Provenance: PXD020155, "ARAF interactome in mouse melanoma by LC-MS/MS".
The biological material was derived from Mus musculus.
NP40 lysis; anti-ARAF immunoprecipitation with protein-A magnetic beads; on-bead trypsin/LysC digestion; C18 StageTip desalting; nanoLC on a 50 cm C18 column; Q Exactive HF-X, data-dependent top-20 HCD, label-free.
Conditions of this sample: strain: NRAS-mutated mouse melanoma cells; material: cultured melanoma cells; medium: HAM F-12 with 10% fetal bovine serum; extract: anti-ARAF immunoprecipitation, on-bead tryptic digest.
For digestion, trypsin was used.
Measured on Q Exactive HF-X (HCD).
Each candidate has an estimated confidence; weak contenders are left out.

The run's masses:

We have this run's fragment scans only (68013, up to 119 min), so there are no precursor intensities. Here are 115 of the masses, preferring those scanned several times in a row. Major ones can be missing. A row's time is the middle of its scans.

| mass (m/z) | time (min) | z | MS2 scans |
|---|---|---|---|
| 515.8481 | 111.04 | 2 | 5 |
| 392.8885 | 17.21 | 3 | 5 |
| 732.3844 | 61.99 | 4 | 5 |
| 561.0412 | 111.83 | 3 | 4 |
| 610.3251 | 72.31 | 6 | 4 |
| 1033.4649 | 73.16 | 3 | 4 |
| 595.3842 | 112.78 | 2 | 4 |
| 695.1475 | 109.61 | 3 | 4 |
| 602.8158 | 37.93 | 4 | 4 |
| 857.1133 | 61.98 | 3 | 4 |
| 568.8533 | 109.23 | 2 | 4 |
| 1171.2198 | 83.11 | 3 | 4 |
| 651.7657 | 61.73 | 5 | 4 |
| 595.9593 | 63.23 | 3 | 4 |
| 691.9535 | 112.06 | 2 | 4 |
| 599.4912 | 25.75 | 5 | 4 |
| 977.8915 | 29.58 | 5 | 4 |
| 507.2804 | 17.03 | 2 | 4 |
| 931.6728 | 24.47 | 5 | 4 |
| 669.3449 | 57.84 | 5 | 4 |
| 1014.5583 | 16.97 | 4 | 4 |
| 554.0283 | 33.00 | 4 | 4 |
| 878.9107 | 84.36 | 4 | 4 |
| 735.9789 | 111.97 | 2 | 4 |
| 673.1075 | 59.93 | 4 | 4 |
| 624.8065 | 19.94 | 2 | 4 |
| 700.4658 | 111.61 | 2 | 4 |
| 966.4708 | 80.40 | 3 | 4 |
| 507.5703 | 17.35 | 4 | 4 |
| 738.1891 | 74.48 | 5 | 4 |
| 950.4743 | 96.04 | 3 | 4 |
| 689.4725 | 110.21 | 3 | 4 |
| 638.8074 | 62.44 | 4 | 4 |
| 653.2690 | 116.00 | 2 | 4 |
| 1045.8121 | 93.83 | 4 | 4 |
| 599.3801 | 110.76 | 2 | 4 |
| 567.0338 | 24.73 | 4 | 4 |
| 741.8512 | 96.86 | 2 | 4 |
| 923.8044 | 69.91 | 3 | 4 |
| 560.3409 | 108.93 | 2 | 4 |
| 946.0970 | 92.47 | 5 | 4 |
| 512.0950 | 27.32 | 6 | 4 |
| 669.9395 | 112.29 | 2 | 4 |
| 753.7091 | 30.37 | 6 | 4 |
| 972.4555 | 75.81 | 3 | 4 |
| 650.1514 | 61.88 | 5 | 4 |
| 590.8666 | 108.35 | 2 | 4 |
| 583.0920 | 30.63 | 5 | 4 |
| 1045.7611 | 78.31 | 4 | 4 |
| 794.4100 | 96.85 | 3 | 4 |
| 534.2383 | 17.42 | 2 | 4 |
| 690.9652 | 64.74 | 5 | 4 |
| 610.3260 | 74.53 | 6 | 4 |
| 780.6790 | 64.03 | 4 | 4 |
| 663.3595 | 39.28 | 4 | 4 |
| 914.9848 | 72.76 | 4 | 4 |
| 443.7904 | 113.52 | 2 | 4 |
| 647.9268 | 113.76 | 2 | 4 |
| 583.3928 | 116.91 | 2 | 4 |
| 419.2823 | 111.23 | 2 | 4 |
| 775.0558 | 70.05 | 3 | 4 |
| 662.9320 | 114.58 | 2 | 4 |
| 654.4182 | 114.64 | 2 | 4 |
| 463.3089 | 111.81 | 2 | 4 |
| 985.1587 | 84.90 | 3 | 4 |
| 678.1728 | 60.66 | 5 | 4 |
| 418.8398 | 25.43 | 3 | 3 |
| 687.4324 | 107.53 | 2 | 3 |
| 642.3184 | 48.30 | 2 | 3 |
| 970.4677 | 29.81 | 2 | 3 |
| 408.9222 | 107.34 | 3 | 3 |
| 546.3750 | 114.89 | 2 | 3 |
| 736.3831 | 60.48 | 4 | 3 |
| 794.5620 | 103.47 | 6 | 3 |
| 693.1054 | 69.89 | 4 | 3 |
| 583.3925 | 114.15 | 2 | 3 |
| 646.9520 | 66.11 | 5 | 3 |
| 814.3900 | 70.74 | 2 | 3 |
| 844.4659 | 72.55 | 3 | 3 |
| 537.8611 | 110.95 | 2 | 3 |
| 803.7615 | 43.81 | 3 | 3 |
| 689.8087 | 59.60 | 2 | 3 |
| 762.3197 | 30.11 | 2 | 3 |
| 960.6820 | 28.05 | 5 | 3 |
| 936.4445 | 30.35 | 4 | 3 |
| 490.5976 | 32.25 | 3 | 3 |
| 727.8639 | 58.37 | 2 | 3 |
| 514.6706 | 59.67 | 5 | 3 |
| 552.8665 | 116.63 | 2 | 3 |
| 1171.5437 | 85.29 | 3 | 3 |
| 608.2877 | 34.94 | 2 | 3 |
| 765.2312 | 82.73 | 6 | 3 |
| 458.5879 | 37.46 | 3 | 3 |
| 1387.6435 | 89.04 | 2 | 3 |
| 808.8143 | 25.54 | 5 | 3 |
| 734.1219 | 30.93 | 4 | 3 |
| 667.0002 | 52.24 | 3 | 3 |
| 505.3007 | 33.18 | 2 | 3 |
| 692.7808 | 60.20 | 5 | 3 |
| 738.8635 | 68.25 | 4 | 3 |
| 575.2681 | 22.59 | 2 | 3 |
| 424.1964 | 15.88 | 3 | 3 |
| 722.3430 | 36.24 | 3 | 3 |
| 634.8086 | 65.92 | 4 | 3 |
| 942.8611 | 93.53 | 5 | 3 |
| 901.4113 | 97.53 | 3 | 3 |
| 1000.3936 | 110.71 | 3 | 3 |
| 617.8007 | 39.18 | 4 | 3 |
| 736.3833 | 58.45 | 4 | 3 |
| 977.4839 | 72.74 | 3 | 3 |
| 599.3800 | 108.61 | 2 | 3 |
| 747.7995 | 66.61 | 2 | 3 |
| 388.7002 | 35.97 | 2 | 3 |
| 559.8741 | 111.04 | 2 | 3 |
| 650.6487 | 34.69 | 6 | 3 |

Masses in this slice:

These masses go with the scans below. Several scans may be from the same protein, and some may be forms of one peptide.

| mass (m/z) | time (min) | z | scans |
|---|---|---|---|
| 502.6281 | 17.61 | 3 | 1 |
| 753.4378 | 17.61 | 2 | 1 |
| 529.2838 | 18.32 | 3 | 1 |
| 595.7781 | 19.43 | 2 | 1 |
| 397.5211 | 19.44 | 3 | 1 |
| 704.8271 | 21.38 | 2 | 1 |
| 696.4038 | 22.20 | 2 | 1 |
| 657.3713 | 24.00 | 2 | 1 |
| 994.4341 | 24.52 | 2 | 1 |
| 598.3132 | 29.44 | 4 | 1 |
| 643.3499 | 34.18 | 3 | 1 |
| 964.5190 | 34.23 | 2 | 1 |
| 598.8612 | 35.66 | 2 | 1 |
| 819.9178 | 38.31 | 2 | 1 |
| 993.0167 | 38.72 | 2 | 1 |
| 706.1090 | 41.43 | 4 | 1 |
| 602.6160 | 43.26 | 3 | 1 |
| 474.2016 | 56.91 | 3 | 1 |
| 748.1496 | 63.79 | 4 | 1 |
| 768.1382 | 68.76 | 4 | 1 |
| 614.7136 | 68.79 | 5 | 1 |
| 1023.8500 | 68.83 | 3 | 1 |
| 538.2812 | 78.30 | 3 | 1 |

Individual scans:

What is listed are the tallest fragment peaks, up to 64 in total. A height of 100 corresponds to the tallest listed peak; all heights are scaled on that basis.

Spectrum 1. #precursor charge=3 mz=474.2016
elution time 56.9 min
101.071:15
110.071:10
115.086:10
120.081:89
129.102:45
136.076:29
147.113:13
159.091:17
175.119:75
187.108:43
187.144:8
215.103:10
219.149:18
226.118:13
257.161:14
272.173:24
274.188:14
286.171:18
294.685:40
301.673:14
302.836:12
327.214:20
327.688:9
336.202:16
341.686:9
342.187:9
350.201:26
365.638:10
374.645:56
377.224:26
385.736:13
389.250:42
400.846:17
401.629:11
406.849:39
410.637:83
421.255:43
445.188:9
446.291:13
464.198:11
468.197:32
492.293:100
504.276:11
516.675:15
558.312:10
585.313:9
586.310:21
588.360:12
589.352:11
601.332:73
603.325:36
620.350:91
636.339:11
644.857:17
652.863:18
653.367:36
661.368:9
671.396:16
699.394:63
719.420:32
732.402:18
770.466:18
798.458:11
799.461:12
Best match: SDSYTLDPDTLR with a calcium ion in place of two protons (+37.947 Da); the site is not settled - about even, 40%
Source protein: E3 ubiquitin-protein ligase MYCBP2 (Mycbp2, Q7TPH6), if the peptide is right
Interpreted peaks: imm(Y) = 136.076 | y1 = 175.119 | y3 = 389.250 | y10+++ = 406.849 | y11+++ = 445.188 | precursor-H2O+++ = 468.197 | y4 = 504.276 | y5 = 601.332

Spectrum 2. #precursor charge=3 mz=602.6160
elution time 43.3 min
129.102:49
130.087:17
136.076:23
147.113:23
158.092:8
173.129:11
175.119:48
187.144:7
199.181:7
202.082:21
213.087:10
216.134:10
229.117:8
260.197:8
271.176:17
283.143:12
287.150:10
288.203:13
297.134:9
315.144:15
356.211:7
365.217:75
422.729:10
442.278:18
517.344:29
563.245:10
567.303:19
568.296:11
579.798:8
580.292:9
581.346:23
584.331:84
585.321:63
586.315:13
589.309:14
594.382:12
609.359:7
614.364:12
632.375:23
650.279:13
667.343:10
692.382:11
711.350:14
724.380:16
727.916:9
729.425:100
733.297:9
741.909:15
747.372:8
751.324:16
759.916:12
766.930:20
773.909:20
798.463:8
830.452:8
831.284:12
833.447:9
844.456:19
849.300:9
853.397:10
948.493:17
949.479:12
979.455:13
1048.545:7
Best match: SKS(ph)DSYTLDPDTLRK - about even, 60% or SKSDS(ph)YTLDPDTLRK - less likely, 30% or S(ph)KSDSYTLDPDTLRK - less likely, 5%
The site of the modification is ambiguous.
Source protein: E3 ubiquitin-protein ligase MYCBP2 (Mycbp2, Q7TPH6)
Interpreted peaks (first sequence): y1-H2O = 129.102 | y1-NH3 = 130.087 | imm(Y) = 136.076 | y1 = 147.113 | b2 = 216.134 | y6-H2O++ = 356.211 | y6++ = 365.217 | y7++ = 422.729 | y4 = 517.344 | y5-H2O = 614.364 | y5 = 632.375 | b6-H3PO4 = 650.279 | y6 = 729.425 | b7-H3PO4 = 751.324 | b7-H2O = 831.284 | y7 = 844.456 | b7 = 849.300

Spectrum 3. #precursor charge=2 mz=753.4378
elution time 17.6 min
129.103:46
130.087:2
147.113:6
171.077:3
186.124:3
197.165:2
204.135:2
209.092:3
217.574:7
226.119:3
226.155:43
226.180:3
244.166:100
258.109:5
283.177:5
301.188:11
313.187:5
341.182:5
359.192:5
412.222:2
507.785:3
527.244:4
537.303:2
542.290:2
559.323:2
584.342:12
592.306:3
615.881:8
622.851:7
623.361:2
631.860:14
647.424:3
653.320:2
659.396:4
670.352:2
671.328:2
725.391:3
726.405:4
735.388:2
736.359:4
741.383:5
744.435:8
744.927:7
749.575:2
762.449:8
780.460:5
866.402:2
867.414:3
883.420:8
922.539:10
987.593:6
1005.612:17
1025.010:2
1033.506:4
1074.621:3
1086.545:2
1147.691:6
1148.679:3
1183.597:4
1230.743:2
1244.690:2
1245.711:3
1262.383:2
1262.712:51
Best match: STSPKPKPVPKDPK - almost certain, 99%
Source protein: E3 ubiquitin-protein ligase MYCBP2 (Mycbp2, Q7TPH6)
Interpreted peaks: y1-H2O = 129.103 | y1-NH3 = 130.087 | y1 = 147.113 | b2-H2O = 171.077 | y2-H2O = 226.155 | y2 = 244.166 | b3-H2O = 258.109 | internal-SPK = 313.187 | y3-H2O = 341.182 | y3 = 359.192 | internal-PVPKD = 537.303 | y5 = 584.342 | y11++ = 615.881 | b12-H2O++ = 622.851 | b12++ = 631.860 | internal-PKPKPV = 647.424 | y12++ = 659.396 | b7 = 726.405 | precursor-H2O++ = 744.435 | precursor-NH3++ = 744.927 | y7-H2O = 762.449 | y7 = 780.460 | b9 = 922.539 | y9-H2O = 987.593 | y9 = 1005.612 | b11 = 1147.691 | y11 = 1230.743 | b12-H2O = 1244.690 | b12 = 1262.712

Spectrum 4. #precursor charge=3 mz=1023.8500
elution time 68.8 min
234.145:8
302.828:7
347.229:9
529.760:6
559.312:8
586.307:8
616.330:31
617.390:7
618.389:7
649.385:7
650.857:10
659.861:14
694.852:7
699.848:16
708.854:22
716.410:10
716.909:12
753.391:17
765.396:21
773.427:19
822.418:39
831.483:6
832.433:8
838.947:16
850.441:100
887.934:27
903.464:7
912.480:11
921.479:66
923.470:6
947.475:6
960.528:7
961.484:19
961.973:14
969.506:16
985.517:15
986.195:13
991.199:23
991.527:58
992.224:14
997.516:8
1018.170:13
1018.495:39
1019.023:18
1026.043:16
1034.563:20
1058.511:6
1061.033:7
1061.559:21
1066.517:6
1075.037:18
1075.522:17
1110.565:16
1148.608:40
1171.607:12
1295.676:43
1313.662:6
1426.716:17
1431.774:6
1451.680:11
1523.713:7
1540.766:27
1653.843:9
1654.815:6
Best match: LKNRHS(ph)LEISSALNMFNIAPHGPDISK - highly likely, 95%
Source protein: E3 ubiquitin-protein ligase MYCBP2 (Mycbp2, Q7TPH6)
Interpreted peaks: y2 = 234.145 | y3 = 347.229 | b8++ = 529.760 | y5 = 559.312 | b9++ = 586.307 | y6 = 616.330 | b5 = 649.385 | b12-H3PO4++ = 659.861 | b12-H2O++ = 699.848 | b12++ = 708.854 | b13-H3PO4++ = 716.410 | b13-H3PO4++ isotope = 716.909 | y7 = 753.391 | b13++ = 765.396 | b14-H3PO4++ = 773.427 | b14++ = 822.418 | y8-H2O = 832.433 | b15-H3PO4++ = 838.947 | y8 = 850.441 | b15++ = 887.934 | y9-H2O = 903.464 | b16-H3PO4++ = 912.480 | y9 = 921.479 | b17-H3PO4++ = 969.506 | precursor-H3PO4+++ = 991.199 | precursor-H3PO4+++ isotope = 991.527 | y19-H2O++ = 997.516 | precursor-NH3+++ = 1018.170 | b17++ = 1018.495 | b18-H3PO4++ = 1026.043 | y10 = 1034.563 | b8 = 1058.511 | b19-H3PO4++ = 1061.559 | b18-NH3++ = 1066.517 | b18++ = 1075.037 | y11 = 1148.608 | b9 = 1171.607 | y12 = 1295.676 | y13 = 1426.716 | y14 = 1540.766 | y15 = 1653.843

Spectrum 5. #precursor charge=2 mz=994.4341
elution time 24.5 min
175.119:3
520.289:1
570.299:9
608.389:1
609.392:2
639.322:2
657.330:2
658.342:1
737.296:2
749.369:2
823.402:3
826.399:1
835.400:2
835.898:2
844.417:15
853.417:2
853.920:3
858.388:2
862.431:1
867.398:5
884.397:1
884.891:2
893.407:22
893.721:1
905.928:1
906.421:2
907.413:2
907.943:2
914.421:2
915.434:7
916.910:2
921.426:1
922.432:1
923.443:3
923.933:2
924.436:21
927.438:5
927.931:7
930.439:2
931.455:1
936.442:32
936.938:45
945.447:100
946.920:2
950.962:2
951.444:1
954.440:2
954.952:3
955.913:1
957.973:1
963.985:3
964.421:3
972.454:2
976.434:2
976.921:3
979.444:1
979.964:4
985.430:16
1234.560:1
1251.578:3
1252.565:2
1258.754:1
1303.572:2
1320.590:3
Best match: SDGRTSSGFRAES(ph)PGPGSR - about even, 60%
Source protein: E3 ubiquitin-protein ligase MYCBP2 (Mycbp2, Q7TPH6), if the peptide is right
Interpreted peaks: y1 = 175.119 | y6 = 570.299 | y7-H3PO4 = 639.322 | y7 = 737.296 | y17-H3PO4++ = 844.417 | b18-H3PO4++ = 858.388 | y17-H2O++ = 884.397 | y17-NH3++ = 884.891 | y17++ = 893.407 | precursor-H3PO4++ = 945.447 | precursor-H2O++ = 985.430 | b12-NH3 = 1234.560 | b12 = 1251.578 | b13-H3PO4 = 1320.590

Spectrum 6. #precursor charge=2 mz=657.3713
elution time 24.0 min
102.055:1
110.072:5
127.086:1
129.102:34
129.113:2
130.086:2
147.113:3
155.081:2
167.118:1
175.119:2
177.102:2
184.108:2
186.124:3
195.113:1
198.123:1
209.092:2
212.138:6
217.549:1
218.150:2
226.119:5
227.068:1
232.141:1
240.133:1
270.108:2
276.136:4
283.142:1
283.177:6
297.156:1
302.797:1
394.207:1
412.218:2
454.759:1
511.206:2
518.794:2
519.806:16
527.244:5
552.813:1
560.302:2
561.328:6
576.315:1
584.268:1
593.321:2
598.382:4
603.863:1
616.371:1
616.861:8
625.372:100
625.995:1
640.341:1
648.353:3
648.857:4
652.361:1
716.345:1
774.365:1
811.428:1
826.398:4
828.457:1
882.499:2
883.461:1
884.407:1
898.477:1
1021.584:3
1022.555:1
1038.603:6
Best match: KM(ox)PLTEPLRGR - almost certain, 99%
Source protein: E3 ubiquitin-protein ligase MYCBP2 (Mycbp2, Q7TPH6)
Interpreted peaks: imm(E) = 102.055 | imm(R) = 129.113 | y1 = 175.119 | b2-CH4SO = 212.138 | y2 = 232.141 | b2 = 276.136 | y9++ = 519.806 | y10-CH4SO++ = 561.328 | y10++ = 593.321 | y5 = 598.382 | precursor-CH4SO++ = 625.372 | precursor-NH3++ = 648.857 | b6-CH4SO = 652.361 | y7-NH3 = 811.428 | y7 = 828.457 | y9-NH3 = 1021.584 | y9 = 1038.603

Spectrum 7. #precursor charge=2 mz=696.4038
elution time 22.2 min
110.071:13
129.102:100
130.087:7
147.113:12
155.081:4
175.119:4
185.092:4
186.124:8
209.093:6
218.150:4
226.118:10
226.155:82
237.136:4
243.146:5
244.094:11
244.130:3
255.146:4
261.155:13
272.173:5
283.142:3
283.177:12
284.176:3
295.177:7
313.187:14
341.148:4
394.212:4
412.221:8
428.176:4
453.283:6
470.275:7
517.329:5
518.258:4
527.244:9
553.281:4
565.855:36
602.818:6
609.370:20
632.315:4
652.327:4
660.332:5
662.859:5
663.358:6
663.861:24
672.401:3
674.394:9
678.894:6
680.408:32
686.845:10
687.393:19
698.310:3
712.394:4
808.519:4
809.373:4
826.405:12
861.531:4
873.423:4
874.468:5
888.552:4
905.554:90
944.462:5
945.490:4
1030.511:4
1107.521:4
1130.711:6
Best match: SSSPKPKPLPTPR - almost certain, 99%
Source protein: E3 ubiquitin-protein ligase MYCBP2 (Mycbp2, Q7TPH6)
Interpreted peaks: y1 = 175.119 | b3-H2O = 244.094 | y2-NH3 = 255.146 | y2 = 272.173 | internal-SPK-H2O = 295.177 | internal-SPK = 313.187 | b4-H2O = 341.148 | y8++ = 453.283 | y4 = 470.275 | y9++ = 517.329 | y10++ = 565.855 | y11++ = 609.370 | y6 = 680.408 | precursor-H2O++ = 687.393 | b7 = 712.394 | y8 = 905.554 | y10 = 1130.711

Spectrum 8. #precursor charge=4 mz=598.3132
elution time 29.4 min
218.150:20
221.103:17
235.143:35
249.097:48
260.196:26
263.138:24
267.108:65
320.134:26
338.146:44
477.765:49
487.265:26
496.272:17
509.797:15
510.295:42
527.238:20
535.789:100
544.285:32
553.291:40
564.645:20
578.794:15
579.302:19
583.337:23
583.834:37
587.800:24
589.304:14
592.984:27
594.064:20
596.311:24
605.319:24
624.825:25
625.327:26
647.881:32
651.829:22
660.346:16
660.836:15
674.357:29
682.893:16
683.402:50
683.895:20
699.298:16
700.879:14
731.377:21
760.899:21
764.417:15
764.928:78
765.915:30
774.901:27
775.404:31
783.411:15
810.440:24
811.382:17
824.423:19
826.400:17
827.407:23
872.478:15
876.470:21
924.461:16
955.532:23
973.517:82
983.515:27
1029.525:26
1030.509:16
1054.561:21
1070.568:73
Best match: EHAPIRSSLNSQPPTEEKEIK - highly likely, 90%
Source protein: E3 ubiquitin-protein ligase MYCBP2 (Mycbp2, Q7TPH6)
Interpreted peaks: b2-H2O = 249.097 | y2 = 260.196 | b2 = 267.108 | b3-H2O = 320.134 | b3 = 338.146 | y8++ = 487.265 | b9++ = 496.272 | y9++ = 535.789 | b10-H2O++ = 544.285 | b10++ = 553.291 | b11-H2O++ = 587.800 | precursor-NH3++++ = 594.064 | b12-H2O++ = 651.829 | b12++ = 660.836 | y7 = 876.470 | y8 = 973.517 | y9 = 1070.568

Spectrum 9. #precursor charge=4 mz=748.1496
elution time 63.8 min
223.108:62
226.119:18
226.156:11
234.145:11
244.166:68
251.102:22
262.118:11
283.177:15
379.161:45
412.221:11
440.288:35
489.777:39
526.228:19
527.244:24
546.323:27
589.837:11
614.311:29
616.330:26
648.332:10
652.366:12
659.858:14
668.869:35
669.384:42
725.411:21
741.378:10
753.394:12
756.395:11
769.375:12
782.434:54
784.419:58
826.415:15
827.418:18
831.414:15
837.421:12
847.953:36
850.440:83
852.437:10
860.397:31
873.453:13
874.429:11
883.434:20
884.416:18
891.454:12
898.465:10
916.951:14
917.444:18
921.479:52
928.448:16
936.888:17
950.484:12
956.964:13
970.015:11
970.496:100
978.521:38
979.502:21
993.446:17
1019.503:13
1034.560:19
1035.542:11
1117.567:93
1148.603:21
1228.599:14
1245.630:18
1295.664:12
Against scan 4, the neutral mass is about 79.96 Da lighter. Recurring here: that scan's y2, y6, y7, y8, y9, y10, y11 and y12. Moved by the same mass, divided by the ion's charge: scan 4's b8++ to 489.777, b9++ to 546.323, b12++ to 668.869, b13++ to 725.411, b14++ to 782.434.
Best match: LKNRHSLEISSALNMFNIAPHGPDISK - almost certain, 99%
Source protein: E3 ubiquitin-protein ligase MYCBP2 (Mycbp2, Q7TPH6)
Interpreted peaks: y2 = 234.145 | b8++ = 489.777 | b9++ = 546.323 | b10++ = 589.837 | y6 = 616.330 | y12++ = 648.332 | b12-H2O++ = 659.858 | b12++ = 668.869 | b13++ = 725.411 | y7 = 753.394 | b14++ = 782.434 | y15++ = 827.418 | b15++ = 847.953 | y8 = 850.440 | y9 = 921.479 | y10 = 1034.560 | y11 = 1148.603 | y12 = 1295.664

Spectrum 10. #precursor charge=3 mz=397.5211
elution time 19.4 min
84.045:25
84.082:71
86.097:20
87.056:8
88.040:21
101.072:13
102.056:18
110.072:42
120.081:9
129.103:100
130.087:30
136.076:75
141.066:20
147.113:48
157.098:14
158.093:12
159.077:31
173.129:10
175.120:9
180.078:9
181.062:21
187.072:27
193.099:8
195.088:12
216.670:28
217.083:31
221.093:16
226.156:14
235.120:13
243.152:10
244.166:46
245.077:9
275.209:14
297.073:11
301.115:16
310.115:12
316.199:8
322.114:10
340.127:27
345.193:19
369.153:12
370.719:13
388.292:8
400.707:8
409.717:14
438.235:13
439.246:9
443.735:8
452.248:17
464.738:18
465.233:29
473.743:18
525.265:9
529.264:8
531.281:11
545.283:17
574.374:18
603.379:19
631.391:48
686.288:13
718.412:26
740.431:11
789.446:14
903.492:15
Best match: DEQEMRASPK - almost certain, 99%
Source protein: E3 ubiquitin-protein ligase MYCBP2 (Mycbp2, Q7TPH6)
Interpreted peaks: imm(E-H2O) = 84.045 | imm(K-NH3) = 84.082 | a1 = 88.040 | imm(Q) = 101.072 | imm(E) = 102.056 | y1-H2O = 129.103 | y1-NH3 = 130.087 | y1 = 147.113 | y3-H2O++ = 157.098 | a2 = 217.083 | y2-H2O = 226.156 | y2 = 244.166 | b2 = 245.077 | y6++ = 345.193 | y7-H2O++ = 400.707 | y7++ = 409.717 | y8-H2O++ = 464.738 | y8-NH3++ = 465.233 | y8++ = 473.743 | y9-H2O++ = 529.264

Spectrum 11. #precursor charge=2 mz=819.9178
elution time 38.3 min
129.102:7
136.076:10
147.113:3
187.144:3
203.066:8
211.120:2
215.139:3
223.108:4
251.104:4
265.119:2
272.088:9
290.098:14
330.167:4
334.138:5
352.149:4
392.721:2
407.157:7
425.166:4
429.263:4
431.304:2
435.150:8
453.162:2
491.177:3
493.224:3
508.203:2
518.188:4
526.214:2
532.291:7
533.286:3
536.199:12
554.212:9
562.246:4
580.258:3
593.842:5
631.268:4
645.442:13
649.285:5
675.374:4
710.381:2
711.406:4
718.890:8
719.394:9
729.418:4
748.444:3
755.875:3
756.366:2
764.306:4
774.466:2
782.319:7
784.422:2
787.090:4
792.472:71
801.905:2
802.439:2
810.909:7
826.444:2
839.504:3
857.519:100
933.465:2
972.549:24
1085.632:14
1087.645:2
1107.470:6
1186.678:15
Best match: SDSYTLDPDTLRKK - almost certain, 99%
Source protein: E3 ubiquitin-protein ligase MYCBP2 (Mycbp2, Q7TPH6)
Interpreted peaks: y1-H2O = 129.102 | imm(Y) = 136.076 | y1 = 147.113 | internal-TL-CO = 187.144 | b2 = 203.066 | internal-TL = 215.139 | internal-SY-CO = 223.108 | internal-SY = 251.104 | internal-YT = 265.119 | b3-H2O = 272.088 | b3 = 290.098 | internal-TLD = 330.167 | internal-SYT-H2O = 334.138 | internal-SYT = 352.149 | a4 = 425.166 | y7++ = 429.263 | y3 = 431.304 | b4-H2O = 435.150 | b4 = 453.162 | a5 = 526.214 | b5-H2O = 536.199 | b5 = 554.212 | y10++ = 593.842 | y5 = 645.442 | b6-H2O = 649.285 | y11++ = 675.374 | y12-NH3++ = 710.381 | y12++ = 718.890 | y12++ isotope = 719.394 | b7-H2O = 764.306 | b7 = 782.319 | precursor-H2O++ = 810.909 | y7-H2O = 839.504 | y7 = 857.519 | y8 = 972.549 | y9 = 1085.632 | y10 = 1186.678

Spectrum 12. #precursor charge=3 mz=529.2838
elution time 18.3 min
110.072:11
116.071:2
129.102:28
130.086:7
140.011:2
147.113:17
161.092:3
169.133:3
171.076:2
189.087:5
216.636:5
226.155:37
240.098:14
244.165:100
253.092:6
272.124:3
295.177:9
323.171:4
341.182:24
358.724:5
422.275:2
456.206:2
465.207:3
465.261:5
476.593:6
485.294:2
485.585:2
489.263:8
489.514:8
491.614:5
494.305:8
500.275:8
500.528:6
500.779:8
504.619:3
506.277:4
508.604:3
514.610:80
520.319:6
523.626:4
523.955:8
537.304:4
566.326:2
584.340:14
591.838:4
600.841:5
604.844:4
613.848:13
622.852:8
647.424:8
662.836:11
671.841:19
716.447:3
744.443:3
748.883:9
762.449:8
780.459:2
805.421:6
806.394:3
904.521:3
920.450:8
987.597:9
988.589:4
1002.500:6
Relative to scan 3, this peptide measures about 79.97 Da heavier. Recurring here: scan 3's y1, y2, y5 and y7. Moved by the same mass, divided by the ion's charge: scan 3's b9 to 1002.500, b12++ to 671.841.
Best match: STS(ph)PKPKPVPKDPK - about even, 60%
Source protein: E3 ubiquitin-protein ligase MYCBP2 (Mycbp2, Q7TPH6), if the peptide is right
Interpreted peaks: y1-H2O = 129.102 | y1-NH3 = 130.086 | y1 = 147.113 | a2 = 161.092 | b2-H2O = 171.076 | b2 = 189.087 | y2-H2O = 226.155 | y2 = 244.165 | y3-H2O = 341.182 | internal-PKPV = 422.275 | y9-H2O++ = 494.305 | y13+++ = 500.275 | internal-PVPKD = 537.304 | y5-H2O = 566.326 | y5 = 584.340 | b12-H3PO4++ = 622.852 | internal-PKPKPV = 647.424 | b12-H2O++ = 662.836 | b12++ = 671.841 | y7-H2O = 762.449 | y7 = 780.459 | b9-H3PO4 = 904.521 | y9-H2O = 987.597 | y9-NH3 = 988.589 | b9 = 1002.500

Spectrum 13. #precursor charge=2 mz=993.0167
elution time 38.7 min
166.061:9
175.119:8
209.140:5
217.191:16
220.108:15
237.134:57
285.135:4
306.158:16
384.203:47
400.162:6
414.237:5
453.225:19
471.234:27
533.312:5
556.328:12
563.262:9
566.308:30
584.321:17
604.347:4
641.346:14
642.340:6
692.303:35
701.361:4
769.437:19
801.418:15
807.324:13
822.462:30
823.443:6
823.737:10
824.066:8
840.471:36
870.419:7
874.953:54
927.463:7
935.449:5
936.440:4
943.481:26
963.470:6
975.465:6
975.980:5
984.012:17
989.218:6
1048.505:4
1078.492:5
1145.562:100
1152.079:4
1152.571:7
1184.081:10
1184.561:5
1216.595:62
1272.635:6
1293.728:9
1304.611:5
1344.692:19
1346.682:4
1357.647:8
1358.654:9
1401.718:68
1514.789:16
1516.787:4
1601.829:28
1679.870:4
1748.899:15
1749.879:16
Best match: VHFSIGKAPLKDEQEMR - almost certain, 99%
Source protein: E3 ubiquitin-protein ligase MYCBP2 (Mycbp2, Q7TPH6)
Interpreted peaks: y1 = 175.119 | a2 = 209.140 | b2 = 237.134 | internal-HF = 285.135 | y2 = 306.158 | b3 = 384.203 | b4-H2O = 453.225 | b4 = 471.234 | y4 = 563.262 | b5-H2O = 566.308 | b5 = 584.321 | b6 = 641.346 | y5 = 692.303 | y12++ = 701.361 | b7 = 769.437 | y14++ = 801.418 | y6 = 807.324 | b8-H2O = 822.462 | b8-NH3 = 823.443 | b8 = 840.471 | y15++ = 874.953 | y16++ = 943.481 | precursor-H2O++ = 984.012 | y8 = 1048.505 | y9 = 1145.562 | y10 = 1216.595 | b12 = 1293.728 | y11 = 1344.692 | y12 = 1401.718 | y13 = 1514.789 | y14 = 1601.829 | b15 = 1679.870 | y15 = 1748.899

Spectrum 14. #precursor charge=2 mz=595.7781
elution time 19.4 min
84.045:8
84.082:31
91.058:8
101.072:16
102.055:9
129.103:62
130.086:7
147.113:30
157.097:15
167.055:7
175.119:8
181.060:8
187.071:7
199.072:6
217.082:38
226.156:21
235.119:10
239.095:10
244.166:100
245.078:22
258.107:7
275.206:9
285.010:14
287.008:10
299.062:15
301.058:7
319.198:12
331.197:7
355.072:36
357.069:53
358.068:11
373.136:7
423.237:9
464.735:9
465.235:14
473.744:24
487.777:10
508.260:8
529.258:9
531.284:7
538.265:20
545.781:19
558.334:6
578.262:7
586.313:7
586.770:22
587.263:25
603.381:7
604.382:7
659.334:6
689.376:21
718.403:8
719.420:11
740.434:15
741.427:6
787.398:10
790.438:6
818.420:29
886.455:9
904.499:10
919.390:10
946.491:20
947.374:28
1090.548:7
Same neutral mass as scan 10, at another charge and at about the same time. Shared peaks include that scan's b2, y1, y2 and y8++.
Best match: DEQEMRASPK - almost certain, 99%
Source protein: E3 ubiquitin-protein ligase MYCBP2 (Mycbp2, Q7TPH6)
Interpreted peaks: imm(E-H2O) = 84.045 | imm(K-NH3) = 84.082 | imm(Q) = 101.072 | imm(E) = 102.055 | y1-H2O = 129.103 | y1-NH3 = 130.086 | y1 = 147.113 | a2 = 217.082 | y2-H2O = 226.156 | y2 = 244.166 | b2 = 245.078 | internal-EQ = 258.107 | y3 = 331.197 | b3 = 373.136 | y8-H2O++ = 464.735 | y8-NH3++ = 465.235 | y8++ = 473.744 | y9-H2O++ = 529.258 | y9++ = 538.265 | y5 = 558.334 | precursor-H2O++ = 586.770 | precursor-NH3++ = 587.263 | y6 = 689.376 | y7 = 818.420

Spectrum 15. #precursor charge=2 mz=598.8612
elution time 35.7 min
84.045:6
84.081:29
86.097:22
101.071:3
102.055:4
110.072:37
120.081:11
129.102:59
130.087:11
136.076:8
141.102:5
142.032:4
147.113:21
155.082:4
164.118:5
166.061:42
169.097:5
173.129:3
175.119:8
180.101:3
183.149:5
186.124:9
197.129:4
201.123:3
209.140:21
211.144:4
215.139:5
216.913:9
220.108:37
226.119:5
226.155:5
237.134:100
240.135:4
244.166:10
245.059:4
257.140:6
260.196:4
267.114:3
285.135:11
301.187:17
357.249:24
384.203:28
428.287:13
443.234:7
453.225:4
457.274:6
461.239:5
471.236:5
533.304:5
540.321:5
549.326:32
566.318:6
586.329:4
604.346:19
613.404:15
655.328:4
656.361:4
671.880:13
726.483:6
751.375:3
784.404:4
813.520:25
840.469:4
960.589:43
Against scan 13, the neutral mass is about 788.31 Da lighter. Recurring here: scan 13's b2, b3, b4 and b8. Moved by the same mass: that scan's y8 to 260.196 (y2 here), y9 to 357.249 (y3 here), y10 to 428.287 (y4 here), y12 to 613.404 (y6 here), y13 to 726.483 (y7 here).
Best match: VHFSIGKAPLK - almost certain, 99%
Source protein: E3 ubiquitin-protein ligase MYCBP2 (Mycbp2, Q7TPH6)
Interpreted peaks: imm(K-NH3) = 84.081 | imm(L/I) = 86.097 | imm(H) = 110.072 | imm(F) = 120.081 | y1-H2O = 129.102 | y1-NH3 = 130.087 | internal-AP-CO = 141.102 | y1 = 147.113 | internal-AP = 169.097 | internal-SI-CO = 173.129 | internal-PL-CO = 183.149 | internal-GK = 186.124 | internal-SI = 201.123 | a2 = 209.140 | internal-PL = 211.144 | b2 = 237.134 | internal-HF-CO = 257.140 | y2 = 260.196 | internal-HF = 285.135 | y3 = 357.249 | b3 = 384.203 | y4 = 428.287 | b4-H2O = 453.225 | b4 = 471.236 | y10-H2O++ = 540.321 | y10++ = 549.326 | y6 = 613.404 | y7 = 726.483 | y8 = 813.520 | b8 = 840.469 | y9 = 960.589

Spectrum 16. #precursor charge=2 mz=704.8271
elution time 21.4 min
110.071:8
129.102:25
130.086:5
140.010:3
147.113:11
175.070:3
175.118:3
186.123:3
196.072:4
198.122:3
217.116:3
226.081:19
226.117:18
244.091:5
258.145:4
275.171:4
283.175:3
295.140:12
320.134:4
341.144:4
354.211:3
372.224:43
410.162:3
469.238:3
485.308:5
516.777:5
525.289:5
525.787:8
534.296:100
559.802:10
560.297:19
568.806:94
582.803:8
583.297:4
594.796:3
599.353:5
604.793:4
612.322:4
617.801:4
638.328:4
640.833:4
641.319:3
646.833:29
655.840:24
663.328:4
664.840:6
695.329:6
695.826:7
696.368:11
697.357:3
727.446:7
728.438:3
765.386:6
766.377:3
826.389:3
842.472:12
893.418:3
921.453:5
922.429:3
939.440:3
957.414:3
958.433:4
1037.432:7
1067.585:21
Best match: SSS(ph)PQDKNLPQK - almost certain, 99%
Source protein: E3 ubiquitin-protein ligase MYCBP2 (Mycbp2, Q7TPH6)
Interpreted peaks: y1-H2O = 129.102 | y1-NH3 = 130.086 | y1 = 147.113 | b2 = 175.070 | internal-PQ-CO = 198.122 | internal-PQ = 226.117 | b3-H3PO4 = 244.091 | y2-NH3 = 258.145 | y2 = 275.171 | b4-H3PO4 = 341.144 | y3-H2O = 354.211 | y3 = 372.224 | internal-PQDK = 469.238 | y4 = 485.308 | y9-H2O++ = 525.289 | y9-NH3++ = 525.787 | y9++ = 534.296 | y10-H3PO4++ = 568.806 | y5 = 599.353 | y11-H3PO4++ = 612.322 | y10++ = 617.801 | precursor-H3PO4++ = 655.840 | precursor-H2O++ = 695.826 | internal-PQDKNL = 696.368 | y6 = 727.446 | y7 = 842.472 | b9 = 1037.432 | y9 = 1067.585

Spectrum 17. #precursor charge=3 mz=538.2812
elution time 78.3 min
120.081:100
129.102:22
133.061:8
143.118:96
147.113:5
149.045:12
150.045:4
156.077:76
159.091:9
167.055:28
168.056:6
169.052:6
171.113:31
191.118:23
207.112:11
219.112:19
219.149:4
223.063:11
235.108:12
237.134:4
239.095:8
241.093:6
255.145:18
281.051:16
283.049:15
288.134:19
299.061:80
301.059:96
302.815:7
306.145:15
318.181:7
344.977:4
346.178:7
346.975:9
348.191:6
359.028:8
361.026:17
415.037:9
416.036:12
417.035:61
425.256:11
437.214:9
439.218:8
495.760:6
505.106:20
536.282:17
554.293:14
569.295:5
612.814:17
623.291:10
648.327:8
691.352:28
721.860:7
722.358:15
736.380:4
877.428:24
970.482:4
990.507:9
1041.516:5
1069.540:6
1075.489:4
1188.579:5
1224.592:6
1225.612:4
Best match: AVFASFLWHEGIVH - almost certain, 99%
Source protein: E3 ubiquitin-protein ligase MYCBP2 (Mycbp2, Q7TPH6)
Interpreted peaks: imm(F) = 120.081 | a2 = 143.118 | y1 = 156.077 | imm(W) = 159.091 | b2 = 171.113 | internal-FA-CO = 191.118 | internal-SF-CO = 207.112 | internal-FA = 219.112 | internal-SF = 235.108 | y2-H2O = 237.134 | y2 = 255.145 | internal-FAS-H2O = 288.134 | internal-FAS = 306.145 | b3 = 318.181 | y6++ = 346.178 | internal-SFL = 348.191 | y4 = 425.256 | internal-HEGI = 437.214 | y7++ = 439.218 | y8++ = 495.760 | y5-H2O = 536.282 | y5 = 554.293 | y9++ = 569.295 | y10++ = 612.814 | y11++ = 648.327 | y6 = 691.352 | y12++ = 721.860 | y7 = 877.428 | y8 = 990.507 | b9-H2O = 1041.516 | b10 = 1188.579

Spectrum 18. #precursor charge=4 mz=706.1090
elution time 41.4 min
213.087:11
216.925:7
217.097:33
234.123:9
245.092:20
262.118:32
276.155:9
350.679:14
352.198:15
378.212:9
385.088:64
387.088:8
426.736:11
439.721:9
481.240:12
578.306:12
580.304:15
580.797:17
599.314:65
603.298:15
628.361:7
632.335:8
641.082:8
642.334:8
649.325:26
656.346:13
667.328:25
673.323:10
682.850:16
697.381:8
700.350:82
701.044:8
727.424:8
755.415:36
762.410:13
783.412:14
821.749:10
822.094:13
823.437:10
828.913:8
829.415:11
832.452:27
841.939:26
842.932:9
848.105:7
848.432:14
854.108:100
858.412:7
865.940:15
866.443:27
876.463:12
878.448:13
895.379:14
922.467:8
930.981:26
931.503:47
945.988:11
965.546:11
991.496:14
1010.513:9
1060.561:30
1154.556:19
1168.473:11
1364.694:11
Best match: FNPDLSKEHAPIRSSLNSQPPTEEK - highly likely, 90%
Source protein: E3 ubiquitin-protein ligase MYCBP2 (Mycbp2, Q7TPH6)
Interpreted peaks: a2 = 234.123 | b2-NH3 = 245.092 | b2 = 262.118 | y2 = 276.155 | y6++ = 350.679 | y5 = 603.298 | y6 = 700.350 | y21+++ = 783.412 | y22+++ = 821.749 | y15++ = 841.939 | y23+++ = 854.108 | y17++ = 945.988 | y18++ = 1010.513
Probable second peptide in the scan: QGRSVQVPIYDFTTHSRK [z=3] - b6 = 656.346 | b7 = 755.415 | y7 = 876.463 | b9 = 965.546 | y8 = 991.496 | y9 = 1154.556 | y11 = 1364.694

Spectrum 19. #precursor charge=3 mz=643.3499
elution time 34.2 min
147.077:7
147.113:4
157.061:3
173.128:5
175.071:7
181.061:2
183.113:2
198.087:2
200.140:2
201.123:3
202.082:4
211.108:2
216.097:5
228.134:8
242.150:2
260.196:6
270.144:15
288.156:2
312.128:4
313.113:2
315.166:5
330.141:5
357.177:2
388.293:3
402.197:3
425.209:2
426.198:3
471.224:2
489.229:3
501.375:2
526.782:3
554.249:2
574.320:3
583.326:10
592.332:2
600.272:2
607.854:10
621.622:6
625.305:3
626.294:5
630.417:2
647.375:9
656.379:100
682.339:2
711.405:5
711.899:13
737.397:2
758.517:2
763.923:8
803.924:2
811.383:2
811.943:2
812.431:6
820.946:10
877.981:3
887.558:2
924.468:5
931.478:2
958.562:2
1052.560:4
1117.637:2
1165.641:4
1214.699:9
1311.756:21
Best match: SSLNSQPPTEEKEIKLK - almost certain, 99%
Source protein: E3 ubiquitin-protein ligase MYCBP2 (Mycbp2, Q7TPH6)
Interpreted peaks: a2 = 147.077 | y1 = 147.113 | b2-H2O = 157.061 | internal-SL-CO = 173.128 | b2 = 175.071 | internal-SL-H2O = 183.113 | internal-SQ-H2O = 198.087 | internal-LN-CO = 200.140 | internal-SL = 201.123 | internal-NS = 202.082 | internal-SQ = 216.097 | internal-LN = 228.134 | y2 = 260.196 | b3-H2O = 270.144 | b3 = 288.156 | internal-NSQ-H2O = 312.128 | internal-SLN = 315.166 | internal-NSQ = 330.141 | y3 = 388.293 | b4 = 402.197 | b5-H2O = 471.224 | b5 = 489.229 | y4 = 501.375 | internal-PPTEE = 554.249 | y10++ = 607.854 | y5 = 630.417 | y11-H2O++ = 647.375 | y11++ = 656.379 | internal-PPTEEK = 682.339 | y12-H2O++ = 711.405 | y12-NH3++ = 711.899 | y6 = 758.517 | y13++ = 763.923 | y14-H2O++ = 811.943 | y14-NH3++ = 812.431 | y14++ = 820.946 | y7 = 887.558 | y9 = 1117.637 | y10 = 1214.699 | y11 = 1311.756

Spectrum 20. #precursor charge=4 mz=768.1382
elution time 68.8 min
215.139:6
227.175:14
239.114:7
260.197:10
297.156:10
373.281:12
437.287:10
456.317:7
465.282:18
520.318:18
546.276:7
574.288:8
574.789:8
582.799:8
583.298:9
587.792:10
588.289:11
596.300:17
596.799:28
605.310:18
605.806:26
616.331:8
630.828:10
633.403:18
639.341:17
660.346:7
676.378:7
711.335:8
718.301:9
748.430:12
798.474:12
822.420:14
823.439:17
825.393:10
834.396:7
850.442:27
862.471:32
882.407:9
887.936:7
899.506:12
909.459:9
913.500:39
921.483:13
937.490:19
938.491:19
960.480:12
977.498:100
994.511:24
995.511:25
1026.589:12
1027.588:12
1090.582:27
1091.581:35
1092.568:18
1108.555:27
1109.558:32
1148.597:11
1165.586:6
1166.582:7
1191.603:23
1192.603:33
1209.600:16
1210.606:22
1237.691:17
Best match: LKNRHS(ph)LEISSALNMFNIAPHGPDISK - less likely, 25% or LKNRHSLEIS(ph)SALNMFNIAPHGPDISK - less likely, 10% or LKNRHSLEISS(ph)ALNMFNIAPHGPDISK - less likely, 10%
The site of the modification is ambiguous.
Source protein: E3 ubiquitin-protein ligase MYCBP2 (Mycbp2, Q7TPH6), if the peptide is right
Interpreted peaks (first sequence): y6 = 616.331 | y12-H2O++ = 639.341 | b14++ = 822.420 | y8 = 850.442 | b15++ = 887.936 | y9 = 921.483 | y11 = 1148.597

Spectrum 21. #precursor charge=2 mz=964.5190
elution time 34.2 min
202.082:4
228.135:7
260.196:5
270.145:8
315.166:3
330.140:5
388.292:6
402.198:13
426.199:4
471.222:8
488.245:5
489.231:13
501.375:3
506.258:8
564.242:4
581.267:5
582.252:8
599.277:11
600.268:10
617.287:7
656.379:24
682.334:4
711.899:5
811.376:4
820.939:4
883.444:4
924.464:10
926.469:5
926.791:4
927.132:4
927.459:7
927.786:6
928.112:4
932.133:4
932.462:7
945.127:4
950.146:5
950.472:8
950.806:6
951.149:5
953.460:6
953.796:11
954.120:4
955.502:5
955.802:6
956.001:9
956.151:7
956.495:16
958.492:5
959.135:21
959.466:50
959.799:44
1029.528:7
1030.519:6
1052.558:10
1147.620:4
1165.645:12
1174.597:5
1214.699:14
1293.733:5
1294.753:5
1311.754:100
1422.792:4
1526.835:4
Same neutral mass as scan 19, in a different charge state and at about the same time. The peaks in common include that scan's b5, y2, y3, y4, y10, y11, y11++ and y14++.
Best match: SSLNSQPPTEEKEIKLK - almost certain, 99%
Source protein: E3 ubiquitin-protein ligase MYCBP2 (Mycbp2, Q7TPH6)
Interpreted peaks: internal-NS = 202.082 | internal-LN = 228.135 | y2 = 260.196 | b3-H2O = 270.145 | internal-SLN = 315.166 | internal-NSQ = 330.140 | y3 = 388.292 | b4 = 402.198 | b5-H2O = 471.222 | b5 = 489.231 | y4 = 501.375 | b6-H2O = 599.277 | b6-NH3 = 600.268 | b6 = 617.287 | y11++ = 656.379 | y12-NH3++ = 711.899 | y14++ = 820.939 | precursor-NH3++ = 956.001 | precursor-NH3++ isotope = 956.495 | y10 = 1214.699 | y11-H2O = 1293.733 | y11 = 1311.754 | y12-NH3 = 1422.792 | y13 = 1526.835

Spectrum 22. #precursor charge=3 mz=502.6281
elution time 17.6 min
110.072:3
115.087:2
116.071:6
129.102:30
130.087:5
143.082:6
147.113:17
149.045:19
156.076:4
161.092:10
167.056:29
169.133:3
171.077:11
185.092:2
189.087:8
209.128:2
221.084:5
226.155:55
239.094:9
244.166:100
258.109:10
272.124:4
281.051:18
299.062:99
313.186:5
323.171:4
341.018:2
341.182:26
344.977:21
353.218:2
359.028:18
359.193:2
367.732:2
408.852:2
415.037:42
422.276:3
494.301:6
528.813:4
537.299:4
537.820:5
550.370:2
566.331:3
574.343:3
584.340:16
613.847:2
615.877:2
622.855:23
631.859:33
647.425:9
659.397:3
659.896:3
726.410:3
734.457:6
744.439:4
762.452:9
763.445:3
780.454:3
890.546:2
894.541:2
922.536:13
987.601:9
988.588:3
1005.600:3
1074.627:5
The same neutral mass as scan 3, at another charge and at about the same time. The peaks in common include scan 3's y1, y2, y3, y5, y7, y9, y11++ and y12++.
Best match: STSPKPKPVPKDPK - almost certain, 99%
Source protein: E3 ubiquitin-protein ligase MYCBP2 (Mycbp2, Q7TPH6)
Interpreted peaks: y1-H2O = 129.102 | y1-NH3 = 130.087 | y1 = 147.113 | a2 = 161.092 | b2-H2O = 171.077 | internal-SP = 185.092 | b2 = 189.087 | y2-H2O = 226.155 | y2 = 244.166 | b3-H2O = 258.109 | internal-SPK = 313.186 | y3-H2O = 341.182 | y3 = 359.193 | internal-PKPV = 422.276 | y9-H2O++ = 494.301 | internal-PVPKD = 537.299 | y5-H2O = 566.331 | b11++ = 574.343 | y5 = 584.340 | y11++ = 615.877 | b12-H2O++ = 622.855 | b12++ = 631.859 | internal-PKPKPV = 647.425 | y12++ = 659.397 | y12++ isotope = 659.896 | b7 = 726.410 | y7-H2O = 762.452 | y7-NH3 = 763.445 | y7 = 780.454 | y8-H2O = 890.546 | a9 = 894.541 | b9 = 922.536 | y9-H2O = 987.601 | y9-NH3 = 988.588 | y9 = 1005.600

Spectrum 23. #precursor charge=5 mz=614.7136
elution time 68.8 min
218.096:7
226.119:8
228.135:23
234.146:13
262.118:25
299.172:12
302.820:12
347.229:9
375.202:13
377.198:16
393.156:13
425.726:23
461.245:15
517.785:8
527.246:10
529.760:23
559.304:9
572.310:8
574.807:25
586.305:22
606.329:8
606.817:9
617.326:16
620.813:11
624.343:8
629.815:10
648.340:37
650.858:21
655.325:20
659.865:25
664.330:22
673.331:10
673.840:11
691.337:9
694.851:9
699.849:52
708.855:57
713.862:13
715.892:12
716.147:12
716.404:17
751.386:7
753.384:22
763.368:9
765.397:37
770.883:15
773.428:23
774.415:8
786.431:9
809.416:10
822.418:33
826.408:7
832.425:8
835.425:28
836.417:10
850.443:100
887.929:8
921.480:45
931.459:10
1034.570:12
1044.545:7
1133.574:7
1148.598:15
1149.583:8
The same neutral mass as scan 4, at another charge and at about the same time. Recurring here: that scan's y2, y3, y5, y7, y8, y9, y10 and y11.
Best match: LKNRHS(ph)LEISSALNMFNIAPHGPDISK - highly likely, 90%
Source protein: E3 ubiquitin-protein ligase MYCBP2 (Mycbp2, Q7TPH6)
Interpreted peaks: internal-LN = 228.135 | y2 = 234.146 | internal-FN = 262.118 | internal-ALN = 299.172 | y3 = 347.229 | internal-FNI = 375.202 | y7++ = 377.198 | internal-NMF = 393.156 | y8++ = 425.726 | y9++ = 461.245 | y10++ = 517.785 | b8++ = 529.760 | y5 = 559.304 | y11++ = 574.807 | b9++ = 586.305 | b10-H2O++ = 620.813 | b11-H3PO4++ = 624.343 | b10++ = 629.815 | y12++ = 648.340 | b12-H3PO4++ = 659.865 | b11-H2O++ = 664.330 | b11++ = 673.331 | b12-H2O++ = 699.849 | b12++ = 708.855 | y13++ = 713.862 | b13-H3PO4++ = 716.404 | y7 = 753.384 | b13++ = 765.397 | y14++ = 770.883 | b14-H3PO4++ = 773.428 | b14++ = 822.418 | y8-H2O = 832.425 | y8 = 850.443 | b15++ = 887.929 | y9 = 921.480 | y10 = 1034.570 | y11 = 1148.598

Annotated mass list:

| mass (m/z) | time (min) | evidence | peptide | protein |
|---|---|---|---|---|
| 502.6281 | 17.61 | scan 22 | STSPKPKPVPKDPK | Mycbp2 |
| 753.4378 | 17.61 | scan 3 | STSPKPKPVPKDPK | Mycbp2 |
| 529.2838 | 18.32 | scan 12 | STS(ph)PKPKPVPKDPK (uncertain) | Mycbp2, if the peptide is right |
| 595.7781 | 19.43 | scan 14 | DEQEMRASPK | Mycbp2 |
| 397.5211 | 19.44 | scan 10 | DEQEMRASPK | Mycbp2 |
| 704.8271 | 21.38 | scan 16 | SSS(ph)PQDKNLPQK | Mycbp2 |
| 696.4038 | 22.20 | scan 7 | SSSPKPKPLPTPR | Mycbp2 |
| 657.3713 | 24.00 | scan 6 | KM(ox)PLTEPLRGR | Mycbp2 |
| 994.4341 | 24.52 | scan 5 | SDGRTSSGFRAES(ph)PGPGSR (uncertain) | Mycbp2, if the peptide is right |
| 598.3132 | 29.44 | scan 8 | EHAPIRSSLNSQPPTEEKEIK | Mycbp2 |
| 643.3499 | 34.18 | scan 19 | SSLNSQPPTEEKEIKLK | Mycbp2 |
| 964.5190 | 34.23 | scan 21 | SSLNSQPPTEEKEIKLK | Mycbp2 |
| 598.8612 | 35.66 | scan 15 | VHFSIGKAPLK | Mycbp2 |
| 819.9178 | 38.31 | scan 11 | SDSYTLDPDTLRKK | Mycbp2 |
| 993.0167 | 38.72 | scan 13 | VHFSIGKAPLKDEQEMR | Mycbp2 |
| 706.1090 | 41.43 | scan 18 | FNPDLSKEHAPIRSSLNSQPPTEEK | Mycbp2 |
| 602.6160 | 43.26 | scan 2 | SKS(ph)DSYTLDPDTLRK (site uncertain) | Mycbp2 |
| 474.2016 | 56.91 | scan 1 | SDSYTLDPDTLR, carrying a calcium ion in place of two protons (+37.947 Da) at an undetermined site (only a guess) | Mycbp2, if the peptide is right |
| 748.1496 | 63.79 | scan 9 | LKNRHSLEISSALNMFNIAPHGPDISK | Mycbp2 |
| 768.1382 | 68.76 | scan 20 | LKNRHS(ph)LEISSALNMFNIAPHGPDISK (only a guess) | Mycbp2, if the peptide is right |
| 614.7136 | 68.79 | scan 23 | LKNRHS(ph)LEISSALNMFNIAPHGPDISK | Mycbp2 |
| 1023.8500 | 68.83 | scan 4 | LKNRHS(ph)LEISSALNMFNIAPHGPDISK | Mycbp2 |
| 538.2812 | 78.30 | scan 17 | AVFASFLWHEGIVH | Mycbp2 |

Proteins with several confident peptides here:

- Scans 2, 3, 4, 6, 7, 8, 9, 10, 11, 13, 14, 15, 16, 17, 18, 19, 21, 22 and 23: 14 peptides of E3 ubiquitin-protein ligase MYCBP2 (Mycbp2, Q7TPH6). These scans cover residues 2891-2903, 2914-2925, 2941-2981, 3039-3059, 3105-3118 and 3129-3183 of its 4749 residues. Scans 1, 5, 12 and 20 may belong here too.